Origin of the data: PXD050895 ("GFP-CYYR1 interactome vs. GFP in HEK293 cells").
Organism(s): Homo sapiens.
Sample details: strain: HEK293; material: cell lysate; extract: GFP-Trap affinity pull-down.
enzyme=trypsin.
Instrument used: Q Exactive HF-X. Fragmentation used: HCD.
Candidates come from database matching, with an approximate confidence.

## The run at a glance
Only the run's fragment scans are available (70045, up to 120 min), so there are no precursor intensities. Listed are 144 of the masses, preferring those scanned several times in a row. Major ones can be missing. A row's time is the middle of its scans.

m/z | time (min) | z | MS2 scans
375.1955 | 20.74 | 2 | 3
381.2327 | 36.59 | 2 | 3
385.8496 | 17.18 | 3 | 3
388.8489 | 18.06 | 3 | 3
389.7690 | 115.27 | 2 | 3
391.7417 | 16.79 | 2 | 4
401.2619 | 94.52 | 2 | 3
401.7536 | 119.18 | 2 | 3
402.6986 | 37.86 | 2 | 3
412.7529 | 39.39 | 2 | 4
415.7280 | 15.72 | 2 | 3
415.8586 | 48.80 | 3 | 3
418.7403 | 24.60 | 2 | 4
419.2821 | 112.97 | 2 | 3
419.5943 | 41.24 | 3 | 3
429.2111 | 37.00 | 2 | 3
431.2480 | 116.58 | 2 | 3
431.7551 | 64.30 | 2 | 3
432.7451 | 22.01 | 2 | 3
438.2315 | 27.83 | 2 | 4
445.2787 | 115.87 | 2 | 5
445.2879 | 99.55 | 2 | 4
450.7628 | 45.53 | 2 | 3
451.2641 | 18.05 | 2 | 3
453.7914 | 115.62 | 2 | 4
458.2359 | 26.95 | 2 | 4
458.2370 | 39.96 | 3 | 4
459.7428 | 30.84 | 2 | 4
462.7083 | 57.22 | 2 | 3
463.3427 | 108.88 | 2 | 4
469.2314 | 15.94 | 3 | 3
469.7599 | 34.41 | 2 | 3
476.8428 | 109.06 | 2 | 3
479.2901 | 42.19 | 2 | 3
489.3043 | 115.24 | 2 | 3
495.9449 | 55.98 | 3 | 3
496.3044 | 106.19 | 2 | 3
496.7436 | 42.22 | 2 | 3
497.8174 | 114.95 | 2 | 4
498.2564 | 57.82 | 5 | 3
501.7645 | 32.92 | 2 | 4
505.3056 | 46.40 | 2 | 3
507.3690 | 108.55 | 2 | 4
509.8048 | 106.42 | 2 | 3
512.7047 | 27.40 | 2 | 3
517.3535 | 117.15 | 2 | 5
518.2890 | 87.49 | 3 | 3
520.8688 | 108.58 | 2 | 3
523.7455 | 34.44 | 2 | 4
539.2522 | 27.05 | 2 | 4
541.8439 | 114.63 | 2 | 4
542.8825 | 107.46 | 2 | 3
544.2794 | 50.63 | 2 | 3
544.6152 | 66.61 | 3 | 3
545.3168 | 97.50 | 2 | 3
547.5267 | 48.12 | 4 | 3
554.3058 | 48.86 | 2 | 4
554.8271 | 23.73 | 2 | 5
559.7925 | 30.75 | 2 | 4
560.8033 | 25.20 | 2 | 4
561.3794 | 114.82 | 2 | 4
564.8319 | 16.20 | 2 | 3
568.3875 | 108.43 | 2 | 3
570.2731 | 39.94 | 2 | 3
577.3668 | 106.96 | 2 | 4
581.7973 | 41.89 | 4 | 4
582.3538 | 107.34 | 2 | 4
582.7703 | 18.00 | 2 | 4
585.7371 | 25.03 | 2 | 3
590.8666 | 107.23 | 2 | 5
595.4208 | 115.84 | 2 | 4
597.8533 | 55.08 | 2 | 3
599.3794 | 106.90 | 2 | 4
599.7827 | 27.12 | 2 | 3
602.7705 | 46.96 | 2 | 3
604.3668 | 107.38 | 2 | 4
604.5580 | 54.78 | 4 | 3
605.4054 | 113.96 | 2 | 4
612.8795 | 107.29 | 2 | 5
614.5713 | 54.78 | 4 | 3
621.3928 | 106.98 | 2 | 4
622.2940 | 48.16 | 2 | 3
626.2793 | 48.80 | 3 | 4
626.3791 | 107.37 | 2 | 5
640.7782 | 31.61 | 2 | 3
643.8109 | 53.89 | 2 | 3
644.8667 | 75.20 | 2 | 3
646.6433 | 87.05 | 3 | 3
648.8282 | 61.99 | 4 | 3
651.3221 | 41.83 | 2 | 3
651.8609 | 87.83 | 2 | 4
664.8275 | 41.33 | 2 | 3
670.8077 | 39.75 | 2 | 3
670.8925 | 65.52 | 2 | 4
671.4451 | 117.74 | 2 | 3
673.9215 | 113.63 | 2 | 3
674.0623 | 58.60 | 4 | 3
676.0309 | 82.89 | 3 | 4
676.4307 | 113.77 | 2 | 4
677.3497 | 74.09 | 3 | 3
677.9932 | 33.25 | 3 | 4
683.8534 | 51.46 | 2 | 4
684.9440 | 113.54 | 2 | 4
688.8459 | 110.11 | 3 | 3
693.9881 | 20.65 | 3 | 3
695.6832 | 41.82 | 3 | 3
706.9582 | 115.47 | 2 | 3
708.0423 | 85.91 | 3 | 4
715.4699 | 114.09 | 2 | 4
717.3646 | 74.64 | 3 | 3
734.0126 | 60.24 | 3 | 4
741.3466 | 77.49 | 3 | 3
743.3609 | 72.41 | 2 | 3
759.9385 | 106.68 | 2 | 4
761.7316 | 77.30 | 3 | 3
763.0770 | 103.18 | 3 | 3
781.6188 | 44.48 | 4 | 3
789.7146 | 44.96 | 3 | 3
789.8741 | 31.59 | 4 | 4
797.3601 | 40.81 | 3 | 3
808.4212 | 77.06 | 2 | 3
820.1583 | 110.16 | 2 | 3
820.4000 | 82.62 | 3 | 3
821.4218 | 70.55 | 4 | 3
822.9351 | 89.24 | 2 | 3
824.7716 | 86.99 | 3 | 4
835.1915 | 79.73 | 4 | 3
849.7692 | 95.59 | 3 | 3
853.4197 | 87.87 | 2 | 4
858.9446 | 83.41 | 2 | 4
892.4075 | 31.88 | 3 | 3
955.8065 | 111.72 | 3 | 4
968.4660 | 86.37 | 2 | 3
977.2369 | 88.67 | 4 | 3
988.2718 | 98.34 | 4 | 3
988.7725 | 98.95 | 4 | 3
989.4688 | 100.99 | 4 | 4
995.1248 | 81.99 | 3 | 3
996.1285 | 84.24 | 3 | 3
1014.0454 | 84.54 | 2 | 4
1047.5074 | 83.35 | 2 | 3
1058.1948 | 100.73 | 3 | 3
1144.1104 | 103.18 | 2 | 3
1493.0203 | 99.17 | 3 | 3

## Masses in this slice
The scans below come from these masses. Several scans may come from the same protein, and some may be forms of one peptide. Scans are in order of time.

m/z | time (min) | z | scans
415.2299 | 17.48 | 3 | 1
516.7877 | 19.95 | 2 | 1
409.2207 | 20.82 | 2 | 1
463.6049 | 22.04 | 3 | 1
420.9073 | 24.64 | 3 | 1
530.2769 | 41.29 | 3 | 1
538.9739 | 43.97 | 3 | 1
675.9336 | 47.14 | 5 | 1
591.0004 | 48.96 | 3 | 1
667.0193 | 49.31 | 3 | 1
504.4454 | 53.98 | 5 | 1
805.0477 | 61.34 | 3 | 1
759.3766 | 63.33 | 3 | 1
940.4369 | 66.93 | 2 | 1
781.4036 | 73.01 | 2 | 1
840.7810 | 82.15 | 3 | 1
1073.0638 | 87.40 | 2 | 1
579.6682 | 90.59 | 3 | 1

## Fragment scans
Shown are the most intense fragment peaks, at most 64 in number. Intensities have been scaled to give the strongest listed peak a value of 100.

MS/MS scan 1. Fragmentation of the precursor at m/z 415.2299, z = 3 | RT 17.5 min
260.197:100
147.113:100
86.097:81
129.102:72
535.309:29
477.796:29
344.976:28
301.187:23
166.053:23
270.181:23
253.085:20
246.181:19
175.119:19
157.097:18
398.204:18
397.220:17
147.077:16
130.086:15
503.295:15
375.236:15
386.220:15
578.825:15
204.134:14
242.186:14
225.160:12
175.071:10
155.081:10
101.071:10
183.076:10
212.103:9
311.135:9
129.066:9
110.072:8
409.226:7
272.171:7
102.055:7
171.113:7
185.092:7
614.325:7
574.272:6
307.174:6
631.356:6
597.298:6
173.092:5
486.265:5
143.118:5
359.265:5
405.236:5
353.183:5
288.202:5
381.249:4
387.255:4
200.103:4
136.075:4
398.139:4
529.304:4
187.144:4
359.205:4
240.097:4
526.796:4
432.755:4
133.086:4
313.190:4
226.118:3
Shortlist:
- SSDKPIRTPSR (0.99)
Fragment matches: 86.097 -> immonium L/I, 147.077 -> a2, 175.071 -> b2, 175.119 -> y1, 359.205 -> y3, 386.220 -> y10^3, 405.236 -> y7-17^2, 409.226 -> precursor-18^3, 477.796 -> y8^2, 526.796 -> y9-17^2, 535.309 -> y9^2, 578.825 -> y10^2

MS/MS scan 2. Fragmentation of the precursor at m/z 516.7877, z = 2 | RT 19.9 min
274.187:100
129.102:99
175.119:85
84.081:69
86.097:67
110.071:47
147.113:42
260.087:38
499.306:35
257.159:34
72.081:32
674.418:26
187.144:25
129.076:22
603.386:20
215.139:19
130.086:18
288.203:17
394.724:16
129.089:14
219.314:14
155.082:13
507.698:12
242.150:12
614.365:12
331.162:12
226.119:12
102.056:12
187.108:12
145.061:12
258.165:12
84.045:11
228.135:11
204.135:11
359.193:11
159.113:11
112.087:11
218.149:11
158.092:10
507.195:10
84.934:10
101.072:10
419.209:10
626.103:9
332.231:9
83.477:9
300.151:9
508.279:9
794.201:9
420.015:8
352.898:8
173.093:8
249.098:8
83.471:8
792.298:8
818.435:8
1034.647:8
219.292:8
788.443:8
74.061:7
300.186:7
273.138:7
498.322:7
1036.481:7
Shortlist:
- SGDVATGLKGK (0.99)
Fragment matches: 72.081 -> immonium V, 74.061 -> immonium T, 84.081 -> immonium K-17, 86.097 -> immonium L/I, 129.102 -> y1-18, 130.086 -> y1-17, 145.061 -> b2, 147.113 -> y1, 187.108 -> y2-17, 204.135 -> y2, 260.087 -> b3, 332.231 -> y3, 508.279 -> precursor-17^2, 603.386 -> y6, 674.418 -> y7

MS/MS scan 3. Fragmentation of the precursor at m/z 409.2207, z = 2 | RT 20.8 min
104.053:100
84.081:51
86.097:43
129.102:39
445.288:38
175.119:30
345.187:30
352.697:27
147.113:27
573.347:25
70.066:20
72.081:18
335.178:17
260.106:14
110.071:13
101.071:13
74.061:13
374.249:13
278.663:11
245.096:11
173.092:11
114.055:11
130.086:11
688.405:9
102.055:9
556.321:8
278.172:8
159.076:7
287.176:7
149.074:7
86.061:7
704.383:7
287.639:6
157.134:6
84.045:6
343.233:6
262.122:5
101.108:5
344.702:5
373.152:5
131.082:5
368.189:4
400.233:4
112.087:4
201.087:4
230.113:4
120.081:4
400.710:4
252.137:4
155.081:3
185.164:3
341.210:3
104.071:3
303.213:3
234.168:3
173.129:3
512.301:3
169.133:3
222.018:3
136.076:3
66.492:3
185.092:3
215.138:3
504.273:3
Shortlist:
- [Acetyl]-AMQAAKR (0.99)
Fragment matches: 84.045 -> immonium Q-17, 84.081 -> immonium K-17, 86.061 -> a1, 101.071 -> immonium Q, 101.108 -> immonium K, 104.053 -> immonium M, 112.087 -> immonium R-17, 114.055 -> b1, 175.119 -> y1, 245.096 -> b2, 278.663 -> y5-17^2, 287.176 -> y5^2, 303.213 -> y2, 352.697 -> y6^2, 373.152 -> b3, 374.249 -> y3, 400.710 -> precursor-17^2, 445.288 -> y4, 556.321 -> y5-17, 573.347 -> y5, 704.383 -> y6

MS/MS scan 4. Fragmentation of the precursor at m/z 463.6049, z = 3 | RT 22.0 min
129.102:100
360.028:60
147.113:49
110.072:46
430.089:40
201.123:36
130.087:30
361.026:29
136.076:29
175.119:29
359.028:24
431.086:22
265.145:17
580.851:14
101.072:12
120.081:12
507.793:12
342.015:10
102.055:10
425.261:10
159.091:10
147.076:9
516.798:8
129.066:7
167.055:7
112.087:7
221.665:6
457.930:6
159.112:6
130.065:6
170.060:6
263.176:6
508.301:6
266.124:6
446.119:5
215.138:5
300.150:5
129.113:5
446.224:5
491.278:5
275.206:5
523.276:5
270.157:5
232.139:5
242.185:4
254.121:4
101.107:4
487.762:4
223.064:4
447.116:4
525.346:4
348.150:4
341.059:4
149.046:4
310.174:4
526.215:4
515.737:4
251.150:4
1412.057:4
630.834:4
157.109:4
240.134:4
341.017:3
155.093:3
Shortlist:
- DLKEIQHHLKK (0.99)
Fragment matches: 101.072 -> immonium Q, 101.107 -> immonium K, 102.055 -> immonium E, 110.072 -> immonium H, 129.102 -> y1-18, 130.087 -> y1-17, 147.113 -> y1, 201.123 -> a2, 263.176 -> y4^2, 275.206 -> y2, 425.261 -> y10^3, 457.930 -> precursor-17^3, 507.793 -> y8-18^2, 516.798 -> y8^2, 525.346 -> y4, 580.851 -> y9^2

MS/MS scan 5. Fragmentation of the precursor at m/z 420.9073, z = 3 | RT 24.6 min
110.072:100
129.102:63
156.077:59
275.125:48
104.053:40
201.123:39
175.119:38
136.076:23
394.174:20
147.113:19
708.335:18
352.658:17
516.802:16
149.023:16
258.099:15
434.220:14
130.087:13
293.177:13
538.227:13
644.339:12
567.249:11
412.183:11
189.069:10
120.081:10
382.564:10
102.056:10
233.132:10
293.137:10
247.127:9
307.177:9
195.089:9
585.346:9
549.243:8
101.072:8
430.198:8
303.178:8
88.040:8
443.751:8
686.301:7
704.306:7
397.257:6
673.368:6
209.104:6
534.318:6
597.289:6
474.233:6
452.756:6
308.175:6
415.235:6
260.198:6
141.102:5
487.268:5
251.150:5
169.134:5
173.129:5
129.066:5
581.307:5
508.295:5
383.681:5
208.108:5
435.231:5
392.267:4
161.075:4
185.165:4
Against scan 4, this peptide measures about 128.09 Da lighter. The peaks in common include scan 4's y1. Moved by the same mass, divided by the ion's charge: that scan's y4 to 397.257 (y3 here), y8^2 to 452.756 (y7^2 here), y9^2 to 516.802 (y8^2 here), y10^3 to 382.564 (y9^3 here).
Shortlist:
- DLKEIQHHLK (0.99)
Fragment matches: 88.040 -> a1, 101.072 -> immonium Q, 102.056 -> immonium E, 110.072 -> immonium H, 129.102 -> y1-18, 130.087 -> y1-17, 147.113 -> y1, 201.123 -> a2, 260.198 -> y2, 382.564 -> y9^3, 397.257 -> y3, 415.235 -> precursor-17^3, 443.751 -> y7-18^2, 452.756 -> y7^2, 508.295 -> y8-17^2, 516.802 -> y8^2, 534.318 -> y4

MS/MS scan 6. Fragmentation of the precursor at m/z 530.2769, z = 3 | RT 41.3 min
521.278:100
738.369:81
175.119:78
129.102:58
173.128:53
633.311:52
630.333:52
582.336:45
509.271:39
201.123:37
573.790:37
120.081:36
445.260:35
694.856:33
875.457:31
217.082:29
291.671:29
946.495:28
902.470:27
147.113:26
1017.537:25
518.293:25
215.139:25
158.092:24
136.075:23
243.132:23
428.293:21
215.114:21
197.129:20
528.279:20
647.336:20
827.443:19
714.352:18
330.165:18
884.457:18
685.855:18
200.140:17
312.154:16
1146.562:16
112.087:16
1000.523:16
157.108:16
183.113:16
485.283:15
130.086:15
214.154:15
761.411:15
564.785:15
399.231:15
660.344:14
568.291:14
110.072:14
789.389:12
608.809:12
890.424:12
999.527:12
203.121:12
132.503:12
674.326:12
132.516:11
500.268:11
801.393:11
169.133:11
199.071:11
Shortlist:
- LSELEAANKDLTER (0.99)
Fragment matches: 112.087 -> immonium R-17, 157.108 -> y1-18, 158.092 -> y1-17, 173.128 -> a2, 175.119 -> y1, 183.113 -> b2-18, 197.129 -> LT-18 internal, 199.071 -> SE-18 internal, 201.123 -> b2, 215.139 -> LT internal, 217.082 -> SE internal, 243.132 -> EL internal, 312.154 -> b3-18, 330.165 -> b3, 500.268 -> y9-18^2, 509.271 -> y9^2, 518.293 -> y4, 564.785 -> y10-18^2, 573.790 -> y10^2, 630.333 -> y11^2, 685.855 -> y12-18^2, 694.856 -> y12^2, 738.369 -> y13^2, 761.411 -> y6, 875.457 -> y7, 946.495 -> y8, 999.527 -> y9-18, 1017.537 -> y9
Likely interfering peptide: RLEEWLGR (2+, m/z 529.79): 528.279 -> b4, 660.344 -> y5, 714.352 -> b5, 789.389 -> y6, 827.443 -> b6, 884.457 -> b7, 902.470 -> y7

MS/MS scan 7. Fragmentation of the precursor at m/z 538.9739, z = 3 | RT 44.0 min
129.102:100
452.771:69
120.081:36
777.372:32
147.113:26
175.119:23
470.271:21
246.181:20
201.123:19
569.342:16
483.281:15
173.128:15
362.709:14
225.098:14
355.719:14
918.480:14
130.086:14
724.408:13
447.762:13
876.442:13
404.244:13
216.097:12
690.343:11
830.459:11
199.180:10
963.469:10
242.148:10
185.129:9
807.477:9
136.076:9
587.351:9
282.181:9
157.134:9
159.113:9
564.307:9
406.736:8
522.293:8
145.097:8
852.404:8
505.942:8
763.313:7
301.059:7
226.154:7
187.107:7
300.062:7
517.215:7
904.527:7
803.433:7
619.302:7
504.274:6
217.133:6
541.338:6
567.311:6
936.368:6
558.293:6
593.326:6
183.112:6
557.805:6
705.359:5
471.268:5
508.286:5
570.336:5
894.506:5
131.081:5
Shortlist:
- RLAEVKDSLDIEVK (0.99)
Fragment matches: 129.102 -> y1-18, 130.086 -> y1-17, 147.113 -> y1, 246.181 -> y2, 406.736 -> b7^2, 470.271 -> b4, 564.307 -> b10^2, 569.342 -> b5, 918.480 -> y8
Likely interfering peptide: LAGLHDAILR (2+, m/z 539.82): 175.119 -> y1, 185.129 -> b2, 242.148 -> b3, 587.351 -> y5, 724.408 -> y6, 904.527 -> b9

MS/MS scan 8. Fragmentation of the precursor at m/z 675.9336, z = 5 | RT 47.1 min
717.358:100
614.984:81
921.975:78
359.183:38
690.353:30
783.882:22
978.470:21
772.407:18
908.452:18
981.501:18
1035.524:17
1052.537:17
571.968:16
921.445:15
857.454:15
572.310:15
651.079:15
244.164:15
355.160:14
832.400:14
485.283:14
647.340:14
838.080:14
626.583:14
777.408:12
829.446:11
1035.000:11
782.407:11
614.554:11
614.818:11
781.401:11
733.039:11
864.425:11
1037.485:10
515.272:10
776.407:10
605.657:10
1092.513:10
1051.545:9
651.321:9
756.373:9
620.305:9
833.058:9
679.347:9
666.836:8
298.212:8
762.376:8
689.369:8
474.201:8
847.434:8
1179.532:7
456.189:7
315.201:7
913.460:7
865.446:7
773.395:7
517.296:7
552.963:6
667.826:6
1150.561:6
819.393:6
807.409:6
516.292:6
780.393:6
Shortlist:
- REYKPKPREPFDLGEPEQSNGGFPCTTAPK (0.99)
Fragment matches: 244.164 -> y2, 315.201 -> y3, 355.160 -> PEQ internal, 359.183 -> y7^2, 474.201 -> PCTTA internal, 515.272 -> b12^3, 517.296 -> y5, 552.963 -> b13^3, 571.968 -> b14^3, 614.984 -> b15^3, 620.305 -> y6, 647.340 -> b16^3, 690.353 -> b17^3, 717.358 -> y7, 733.039 -> b18^3, 772.407 -> b12^2, 838.080 -> b22^3, 857.454 -> b14^2, 864.425 -> y8, 913.460 -> b15-17^2, 921.445 -> y9, 921.975 -> b15^2, 978.470 -> y10, 1092.513 -> y11, 1179.532 -> y12

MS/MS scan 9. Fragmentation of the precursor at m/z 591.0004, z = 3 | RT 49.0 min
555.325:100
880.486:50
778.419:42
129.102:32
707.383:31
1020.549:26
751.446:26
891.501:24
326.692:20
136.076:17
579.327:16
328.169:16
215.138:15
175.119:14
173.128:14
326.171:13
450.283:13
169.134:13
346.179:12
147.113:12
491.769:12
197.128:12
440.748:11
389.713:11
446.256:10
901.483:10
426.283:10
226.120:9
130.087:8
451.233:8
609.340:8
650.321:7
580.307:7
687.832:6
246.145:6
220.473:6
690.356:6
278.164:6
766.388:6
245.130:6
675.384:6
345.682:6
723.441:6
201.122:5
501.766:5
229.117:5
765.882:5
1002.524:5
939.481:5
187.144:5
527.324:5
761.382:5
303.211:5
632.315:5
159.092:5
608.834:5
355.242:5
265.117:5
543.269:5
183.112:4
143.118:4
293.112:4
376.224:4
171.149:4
Shortlist:
- RVVAEPVELAQEFRK (0.99)
Fragment matches: 129.102 -> y1-18, 130.087 -> y1-17, 147.113 -> y1, 169.134 -> PV-28 internal, 197.128 -> PV internal, 201.122 -> VE-28 internal, 229.117 -> VE internal, 278.164 -> b5^2, 303.211 -> y2, 326.171 -> EPV internal, 326.692 -> b6^2, 345.682 -> y5-17^2, 355.242 -> b3, 376.224 -> b7^2, 389.713 -> y6^2, 426.283 -> b4, 440.748 -> b8^2, 446.256 -> y7^2, 450.283 -> y3, 501.766 -> y8-18^2, 555.325 -> b5, 579.327 -> y4, 608.834 -> y10^2, 690.356 -> y5-17, 707.383 -> y5, 751.446 -> b7, 761.382 -> y6-17, 778.419 -> y6, 880.486 -> b8, 891.501 -> y7, 1002.524 -> y8-18, 1020.549 -> y8

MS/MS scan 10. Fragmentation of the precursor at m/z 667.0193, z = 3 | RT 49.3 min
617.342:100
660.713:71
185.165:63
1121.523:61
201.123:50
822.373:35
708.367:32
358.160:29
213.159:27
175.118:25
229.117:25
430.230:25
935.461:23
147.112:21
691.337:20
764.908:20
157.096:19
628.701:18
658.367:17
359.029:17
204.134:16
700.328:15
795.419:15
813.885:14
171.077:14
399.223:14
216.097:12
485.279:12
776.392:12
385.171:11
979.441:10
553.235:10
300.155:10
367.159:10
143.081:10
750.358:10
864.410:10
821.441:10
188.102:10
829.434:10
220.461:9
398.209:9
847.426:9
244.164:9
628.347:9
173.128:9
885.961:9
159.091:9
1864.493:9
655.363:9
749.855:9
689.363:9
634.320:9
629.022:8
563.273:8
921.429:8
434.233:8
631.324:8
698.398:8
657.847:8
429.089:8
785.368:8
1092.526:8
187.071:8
Shortlist:
- DLEILHQQNIHQLQNR (0.90)
Fragment matches: 175.118 -> y1, 201.123 -> a2, 229.117 -> b2, 358.160 -> b3, 398.209 -> y6^2, 631.324 -> y10-17^2, 658.367 -> y5, 708.367 -> y11^2, 764.908 -> y12^2, 795.419 -> y6, 821.441 -> y13^2, 847.426 -> b14-17^2, 885.961 -> y14^2
Likely interfering peptide: LVGEIMQETGTR (2+, m/z 667.34): 213.159 -> b2, 399.223 -> b4, 434.233 -> y4, 563.273 -> y5, 691.337 -> y6, 822.373 -> y7, 935.461 -> y8, 1121.523 -> y10

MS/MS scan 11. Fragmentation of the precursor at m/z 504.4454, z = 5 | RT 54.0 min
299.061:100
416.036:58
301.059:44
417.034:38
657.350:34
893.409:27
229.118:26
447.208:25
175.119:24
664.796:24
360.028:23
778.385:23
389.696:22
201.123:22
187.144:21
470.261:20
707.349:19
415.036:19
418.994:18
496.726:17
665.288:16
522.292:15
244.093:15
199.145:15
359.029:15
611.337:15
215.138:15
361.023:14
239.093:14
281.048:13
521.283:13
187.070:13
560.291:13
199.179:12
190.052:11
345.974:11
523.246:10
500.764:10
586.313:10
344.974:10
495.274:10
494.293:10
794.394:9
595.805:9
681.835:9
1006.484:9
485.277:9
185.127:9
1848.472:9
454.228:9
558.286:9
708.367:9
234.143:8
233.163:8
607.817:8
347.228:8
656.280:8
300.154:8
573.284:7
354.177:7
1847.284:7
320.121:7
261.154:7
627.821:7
Shortlist:
- HGKELGGESNFGDALLDAGESMKR (0.90)
Fragment matches: 175.119 -> y1, 244.093 -> GGE internal, 300.154 -> ELG internal, 320.121 -> FGD internal, 354.177 -> y6^2, 389.696 -> y7^2, 447.208 -> y8^2, 496.726 -> b10-17^2, 521.283 -> y4, 560.291 -> y10^2, 595.805 -> y11^2, 656.280 -> b13-17^2, 664.796 -> b13^2, 681.835 -> y13^2, 707.349 -> y6, 778.385 -> y7, 893.409 -> y8, 1006.484 -> y9

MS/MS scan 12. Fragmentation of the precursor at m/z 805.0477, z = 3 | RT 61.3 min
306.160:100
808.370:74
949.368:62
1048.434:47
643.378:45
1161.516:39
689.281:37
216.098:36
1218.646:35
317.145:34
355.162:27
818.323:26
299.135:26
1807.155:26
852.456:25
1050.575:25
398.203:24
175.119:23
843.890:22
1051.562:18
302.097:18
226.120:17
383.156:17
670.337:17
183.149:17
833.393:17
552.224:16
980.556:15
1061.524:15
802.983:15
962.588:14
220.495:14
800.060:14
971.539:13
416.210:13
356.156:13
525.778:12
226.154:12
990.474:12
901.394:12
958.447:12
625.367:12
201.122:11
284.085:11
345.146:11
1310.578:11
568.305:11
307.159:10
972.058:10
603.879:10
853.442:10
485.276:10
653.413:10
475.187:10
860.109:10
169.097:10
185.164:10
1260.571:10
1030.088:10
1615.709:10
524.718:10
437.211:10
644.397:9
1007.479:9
Shortlist:
- EGDVLSNCEFTPAPTPQEHLTK (0.60)
- something unlisted (0.40)
Fragment matches: 284.085 -> b3-18, 302.097 -> b3, 383.156 -> b4-18, 525.778 -> y9^2, 818.323 -> b8, 852.456 -> y7, 1050.575 -> y9, 1218.646 -> y11
Likely interfering peptide: TNTVKVPKPIKVLDAPGGGSVLVMEHMDMR (4+, m/z 805.68): 175.119 -> y1, 216.098 -> b2, 306.160 -> y2, 317.145 -> b3, 416.210 -> b4, 552.224 -> y4, 643.378 -> b6, 689.281 -> y5, 949.368 -> y7, 1048.434 -> y8, 1161.516 -> y9

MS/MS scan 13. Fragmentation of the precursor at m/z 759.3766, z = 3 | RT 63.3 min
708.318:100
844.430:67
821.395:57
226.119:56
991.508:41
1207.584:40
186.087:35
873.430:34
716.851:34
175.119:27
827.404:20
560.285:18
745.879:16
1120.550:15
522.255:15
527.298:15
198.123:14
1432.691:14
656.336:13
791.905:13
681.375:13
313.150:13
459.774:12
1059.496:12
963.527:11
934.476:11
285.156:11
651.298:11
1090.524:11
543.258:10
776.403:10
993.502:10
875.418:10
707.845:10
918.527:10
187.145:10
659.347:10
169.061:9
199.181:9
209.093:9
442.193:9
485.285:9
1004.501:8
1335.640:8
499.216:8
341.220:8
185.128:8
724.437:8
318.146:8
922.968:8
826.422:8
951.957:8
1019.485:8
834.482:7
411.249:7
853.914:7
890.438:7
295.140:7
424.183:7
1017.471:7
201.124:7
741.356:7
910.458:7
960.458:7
Shortlist:
- GQVKNPGYPQSEGLLGECMIR (0.99)
Fragment matches: 169.061 -> b2-17, 175.119 -> y1, 186.087 -> b2, 198.123 -> b4-18^2, 226.119 -> PQ internal, 285.156 -> b3, 295.140 -> PQS-18 internal, 313.150 -> PQS internal, 318.146 -> PGY internal, 341.220 -> GLLG internal, 442.193 -> PQSE internal, 499.216 -> PQSEG internal, 522.255 -> y4, 527.298 -> b5, 543.258 -> PGYPQ internal, 651.298 -> y5, 681.375 -> b7, 707.845 -> y13-18^2, 708.318 -> y6, 716.851 -> y13^2, 776.403 -> b15-17^2, 821.395 -> y7, 826.422 -> b8-18, 827.404 -> b8-17, 844.430 -> b8, 875.418 -> y16^2, 934.476 -> y8, 991.508 -> y9, 1120.550 -> y10, 1207.584 -> y11, 1335.640 -> y12, 1432.691 -> y13

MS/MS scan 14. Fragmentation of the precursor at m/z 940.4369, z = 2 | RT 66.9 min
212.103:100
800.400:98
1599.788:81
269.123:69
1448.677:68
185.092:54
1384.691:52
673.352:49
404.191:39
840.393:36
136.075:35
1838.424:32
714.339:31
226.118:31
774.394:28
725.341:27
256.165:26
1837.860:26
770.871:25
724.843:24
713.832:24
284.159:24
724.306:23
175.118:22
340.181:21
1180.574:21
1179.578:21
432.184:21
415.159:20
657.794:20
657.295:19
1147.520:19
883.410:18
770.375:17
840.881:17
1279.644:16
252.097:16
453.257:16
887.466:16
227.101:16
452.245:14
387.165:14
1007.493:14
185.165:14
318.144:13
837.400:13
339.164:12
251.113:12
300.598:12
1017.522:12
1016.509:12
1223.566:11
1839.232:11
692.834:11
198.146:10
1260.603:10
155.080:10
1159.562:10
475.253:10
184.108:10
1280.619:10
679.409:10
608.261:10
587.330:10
Shortlist:
- NPGYPQSEGLLGECM[Oxidation]IR (0.99)
Fragment matches: 136.075 -> immonium Y, 175.118 -> y1, 184.108 -> a2, 212.103 -> b2, 251.113 -> b3-18, 252.097 -> b3-17, 269.123 -> b3, 318.144 -> PGY internal, 404.191 -> a4, 415.159 -> b4-17, 432.184 -> b4, 657.295 -> b6, 724.306 -> y6, 724.843 -> y13^2, 725.341 -> y13^2 13C, 883.410 -> y16^2, 1007.493 -> y9, 1159.562 -> y11-64, 1223.566 -> y11, 1448.677 -> y13

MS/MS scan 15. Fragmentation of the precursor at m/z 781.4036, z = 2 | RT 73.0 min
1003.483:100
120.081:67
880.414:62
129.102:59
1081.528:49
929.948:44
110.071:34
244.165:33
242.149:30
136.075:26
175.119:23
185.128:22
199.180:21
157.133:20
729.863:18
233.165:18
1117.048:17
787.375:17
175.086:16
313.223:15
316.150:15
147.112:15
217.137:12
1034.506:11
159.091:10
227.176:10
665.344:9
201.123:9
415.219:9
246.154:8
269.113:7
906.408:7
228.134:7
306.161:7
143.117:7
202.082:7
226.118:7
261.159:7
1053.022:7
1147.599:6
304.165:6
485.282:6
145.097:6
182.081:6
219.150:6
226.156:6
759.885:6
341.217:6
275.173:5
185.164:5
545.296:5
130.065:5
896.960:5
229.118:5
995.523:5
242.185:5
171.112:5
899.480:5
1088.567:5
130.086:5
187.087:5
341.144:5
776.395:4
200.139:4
Shortlist: unidentified

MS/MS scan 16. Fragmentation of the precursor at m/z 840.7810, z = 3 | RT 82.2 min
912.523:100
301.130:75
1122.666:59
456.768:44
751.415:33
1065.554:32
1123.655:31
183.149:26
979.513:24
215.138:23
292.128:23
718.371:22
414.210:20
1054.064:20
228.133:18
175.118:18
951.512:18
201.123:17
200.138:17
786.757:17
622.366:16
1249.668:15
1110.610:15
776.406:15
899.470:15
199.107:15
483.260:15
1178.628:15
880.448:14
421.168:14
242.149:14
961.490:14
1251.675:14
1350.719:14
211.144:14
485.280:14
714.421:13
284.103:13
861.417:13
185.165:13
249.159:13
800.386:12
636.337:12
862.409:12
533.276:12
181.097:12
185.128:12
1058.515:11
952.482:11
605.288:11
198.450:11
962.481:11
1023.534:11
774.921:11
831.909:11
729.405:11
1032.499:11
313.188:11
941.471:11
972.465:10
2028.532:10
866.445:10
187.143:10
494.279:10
Shortlist:
- YHLADSLVTGITALNSIEGVYRK (0.90)
Fragment matches: 301.130 -> b2, 414.210 -> b3, 533.276 -> y9^2, 622.366 -> y5, 636.337 -> b12^2, 751.415 -> y6, 776.406 -> b15-18^2, 800.386 -> b7, 899.470 -> b8, 941.471 -> b18-17^2, 951.512 -> y8, 1054.064 -> y20^2, 1065.554 -> y9, 1110.610 -> y21^2, 1178.628 -> b22-18^2, 1249.668 -> y11, 1350.719 -> y12

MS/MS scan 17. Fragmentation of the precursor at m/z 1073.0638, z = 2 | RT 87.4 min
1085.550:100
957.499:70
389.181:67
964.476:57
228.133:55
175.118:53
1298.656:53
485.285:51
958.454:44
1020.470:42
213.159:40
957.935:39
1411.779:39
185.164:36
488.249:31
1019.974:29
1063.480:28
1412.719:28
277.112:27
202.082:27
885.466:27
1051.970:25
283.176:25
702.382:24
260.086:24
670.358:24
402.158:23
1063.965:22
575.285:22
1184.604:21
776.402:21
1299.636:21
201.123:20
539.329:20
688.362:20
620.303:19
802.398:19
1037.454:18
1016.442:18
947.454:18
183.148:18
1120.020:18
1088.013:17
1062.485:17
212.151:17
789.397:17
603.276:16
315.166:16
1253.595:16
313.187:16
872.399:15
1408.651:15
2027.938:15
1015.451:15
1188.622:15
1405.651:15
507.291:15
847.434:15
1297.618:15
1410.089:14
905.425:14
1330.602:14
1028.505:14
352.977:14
Shortlist:
- SNFSLAILN[Deamidated]VGAPAAGMNAAVR (0.75)
- something unlisted (0.25)
Fragment matches: 175.118 -> y1, 202.082 -> b2, 228.133 -> VGA internal, 603.276 -> b6-17, 620.303 -> b6, 789.397 -> y8, 957.499 -> y10, 1085.550 -> y12, 1184.604 -> y13, 1188.622 -> b12, 1299.636 -> y14, 1412.719 -> y15

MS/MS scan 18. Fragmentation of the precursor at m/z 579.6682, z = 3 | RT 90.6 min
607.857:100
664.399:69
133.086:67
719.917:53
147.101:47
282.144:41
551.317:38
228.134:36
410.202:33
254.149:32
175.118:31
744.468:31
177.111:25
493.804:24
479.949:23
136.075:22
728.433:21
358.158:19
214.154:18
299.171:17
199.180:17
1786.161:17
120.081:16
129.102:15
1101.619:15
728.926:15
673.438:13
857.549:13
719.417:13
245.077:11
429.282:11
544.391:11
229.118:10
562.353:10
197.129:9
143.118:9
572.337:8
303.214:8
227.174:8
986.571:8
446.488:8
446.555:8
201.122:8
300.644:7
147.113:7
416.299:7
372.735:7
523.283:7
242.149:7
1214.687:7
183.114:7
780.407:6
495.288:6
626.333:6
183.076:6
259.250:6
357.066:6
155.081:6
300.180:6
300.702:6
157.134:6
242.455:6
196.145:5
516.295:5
Shortlist:
- [Gln->pyro-Glu]-QAVQILDELAEKLKR (0.99)
Fragment matches: 155.081 -> a2, 175.118 -> y1, 183.076 -> b2, 199.180 -> IL-28 internal, 201.122 -> LD-28 internal, 214.154 -> QI-28 internal, 227.174 -> IL internal, 228.134 -> VQ internal, 229.118 -> LD internal, 242.149 -> QI internal, 245.077 -> DE internal, 254.149 -> a3, 282.144 -> b3, 299.171 -> AVQ internal, 303.214 -> y2, 358.158 -> LDE internal, 372.735 -> y6^2, 410.202 -> b4, 416.299 -> y3, 429.282 -> y7^2, 493.804 -> y8^2, 495.288 -> a5, 523.283 -> b5, 544.391 -> y4, 551.317 -> y9^2, 607.857 -> y10^2, 664.399 -> y11^2, 673.438 -> y5, 719.417 -> y12-18^2, 719.917 -> y12-17^2, 728.433 -> y12^2, 744.468 -> y6, 857.549 -> y7, 1101.619 -> y9, 1214.687 -> y10

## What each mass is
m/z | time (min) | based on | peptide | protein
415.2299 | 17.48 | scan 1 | SSDKPIRTPSR | SH3GL1
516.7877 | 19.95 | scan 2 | SGDVATGLKGK | TTC27
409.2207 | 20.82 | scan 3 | [Acetyl]-AMQAAKR | SF3B6
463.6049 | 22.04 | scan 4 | DLKEIQHHLKK | SH3GL1
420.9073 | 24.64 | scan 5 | DLKEIQHHLK | SH3GL1
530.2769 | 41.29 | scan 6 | LSELEAANKDLTER | SASS6
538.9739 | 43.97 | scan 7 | RLAEVKDSLDIEVK | SH3GL1
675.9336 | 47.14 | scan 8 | REYKPKPREPFDLGEPEQSNGGFPCTTAPK | SH3GL1
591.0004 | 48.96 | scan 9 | RVVAEPVELAQEFRK | NDUFS3
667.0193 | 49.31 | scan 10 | DLEILHQQNIHQLQNR | SASS6
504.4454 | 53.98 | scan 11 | HGKELGGESNFGDALLDAGESMKR | SH3GL1
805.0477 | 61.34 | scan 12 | EGDVLSNCEFTPAPTPQEHLTK (uncertain) | TTC27, if the peptide is right
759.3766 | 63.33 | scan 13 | GQVKNPGYPQSEGLLGECMIR | SH3GL1
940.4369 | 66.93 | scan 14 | NPGYPQSEGLLGECM[Oxidation]IR | SH3GL1
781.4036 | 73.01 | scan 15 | not assigned | -
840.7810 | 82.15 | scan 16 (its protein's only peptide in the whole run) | YHLADSLVTGITALNSIEGVYRK | ANAPC5 (rests on one peptide)
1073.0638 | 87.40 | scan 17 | SNFSLAILN[Deamidated]VGAPAAGMNAAVR (uncertain) | PFKL, if the peptide is right
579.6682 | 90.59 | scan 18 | [Gln->pyro-Glu]-QAVQILDELAEKLKR | SH3GL1

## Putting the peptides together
- Scans 1, 4, 5, 7, 8, 11, 13, 14 and 18: 9 peptides of Endophilin-A2 (SH3GL1, Q99961). These scans cover residues 79-136, 150-160, 228-242, 253-282 and 291-301 of its 368 residues.
- Scans 6 and 10: 2 peptides of Spindle assembly abnormal protein 6 homolog (SASS6, Q6UVJ0). These scans cover residues 238-267 of its 657 residues.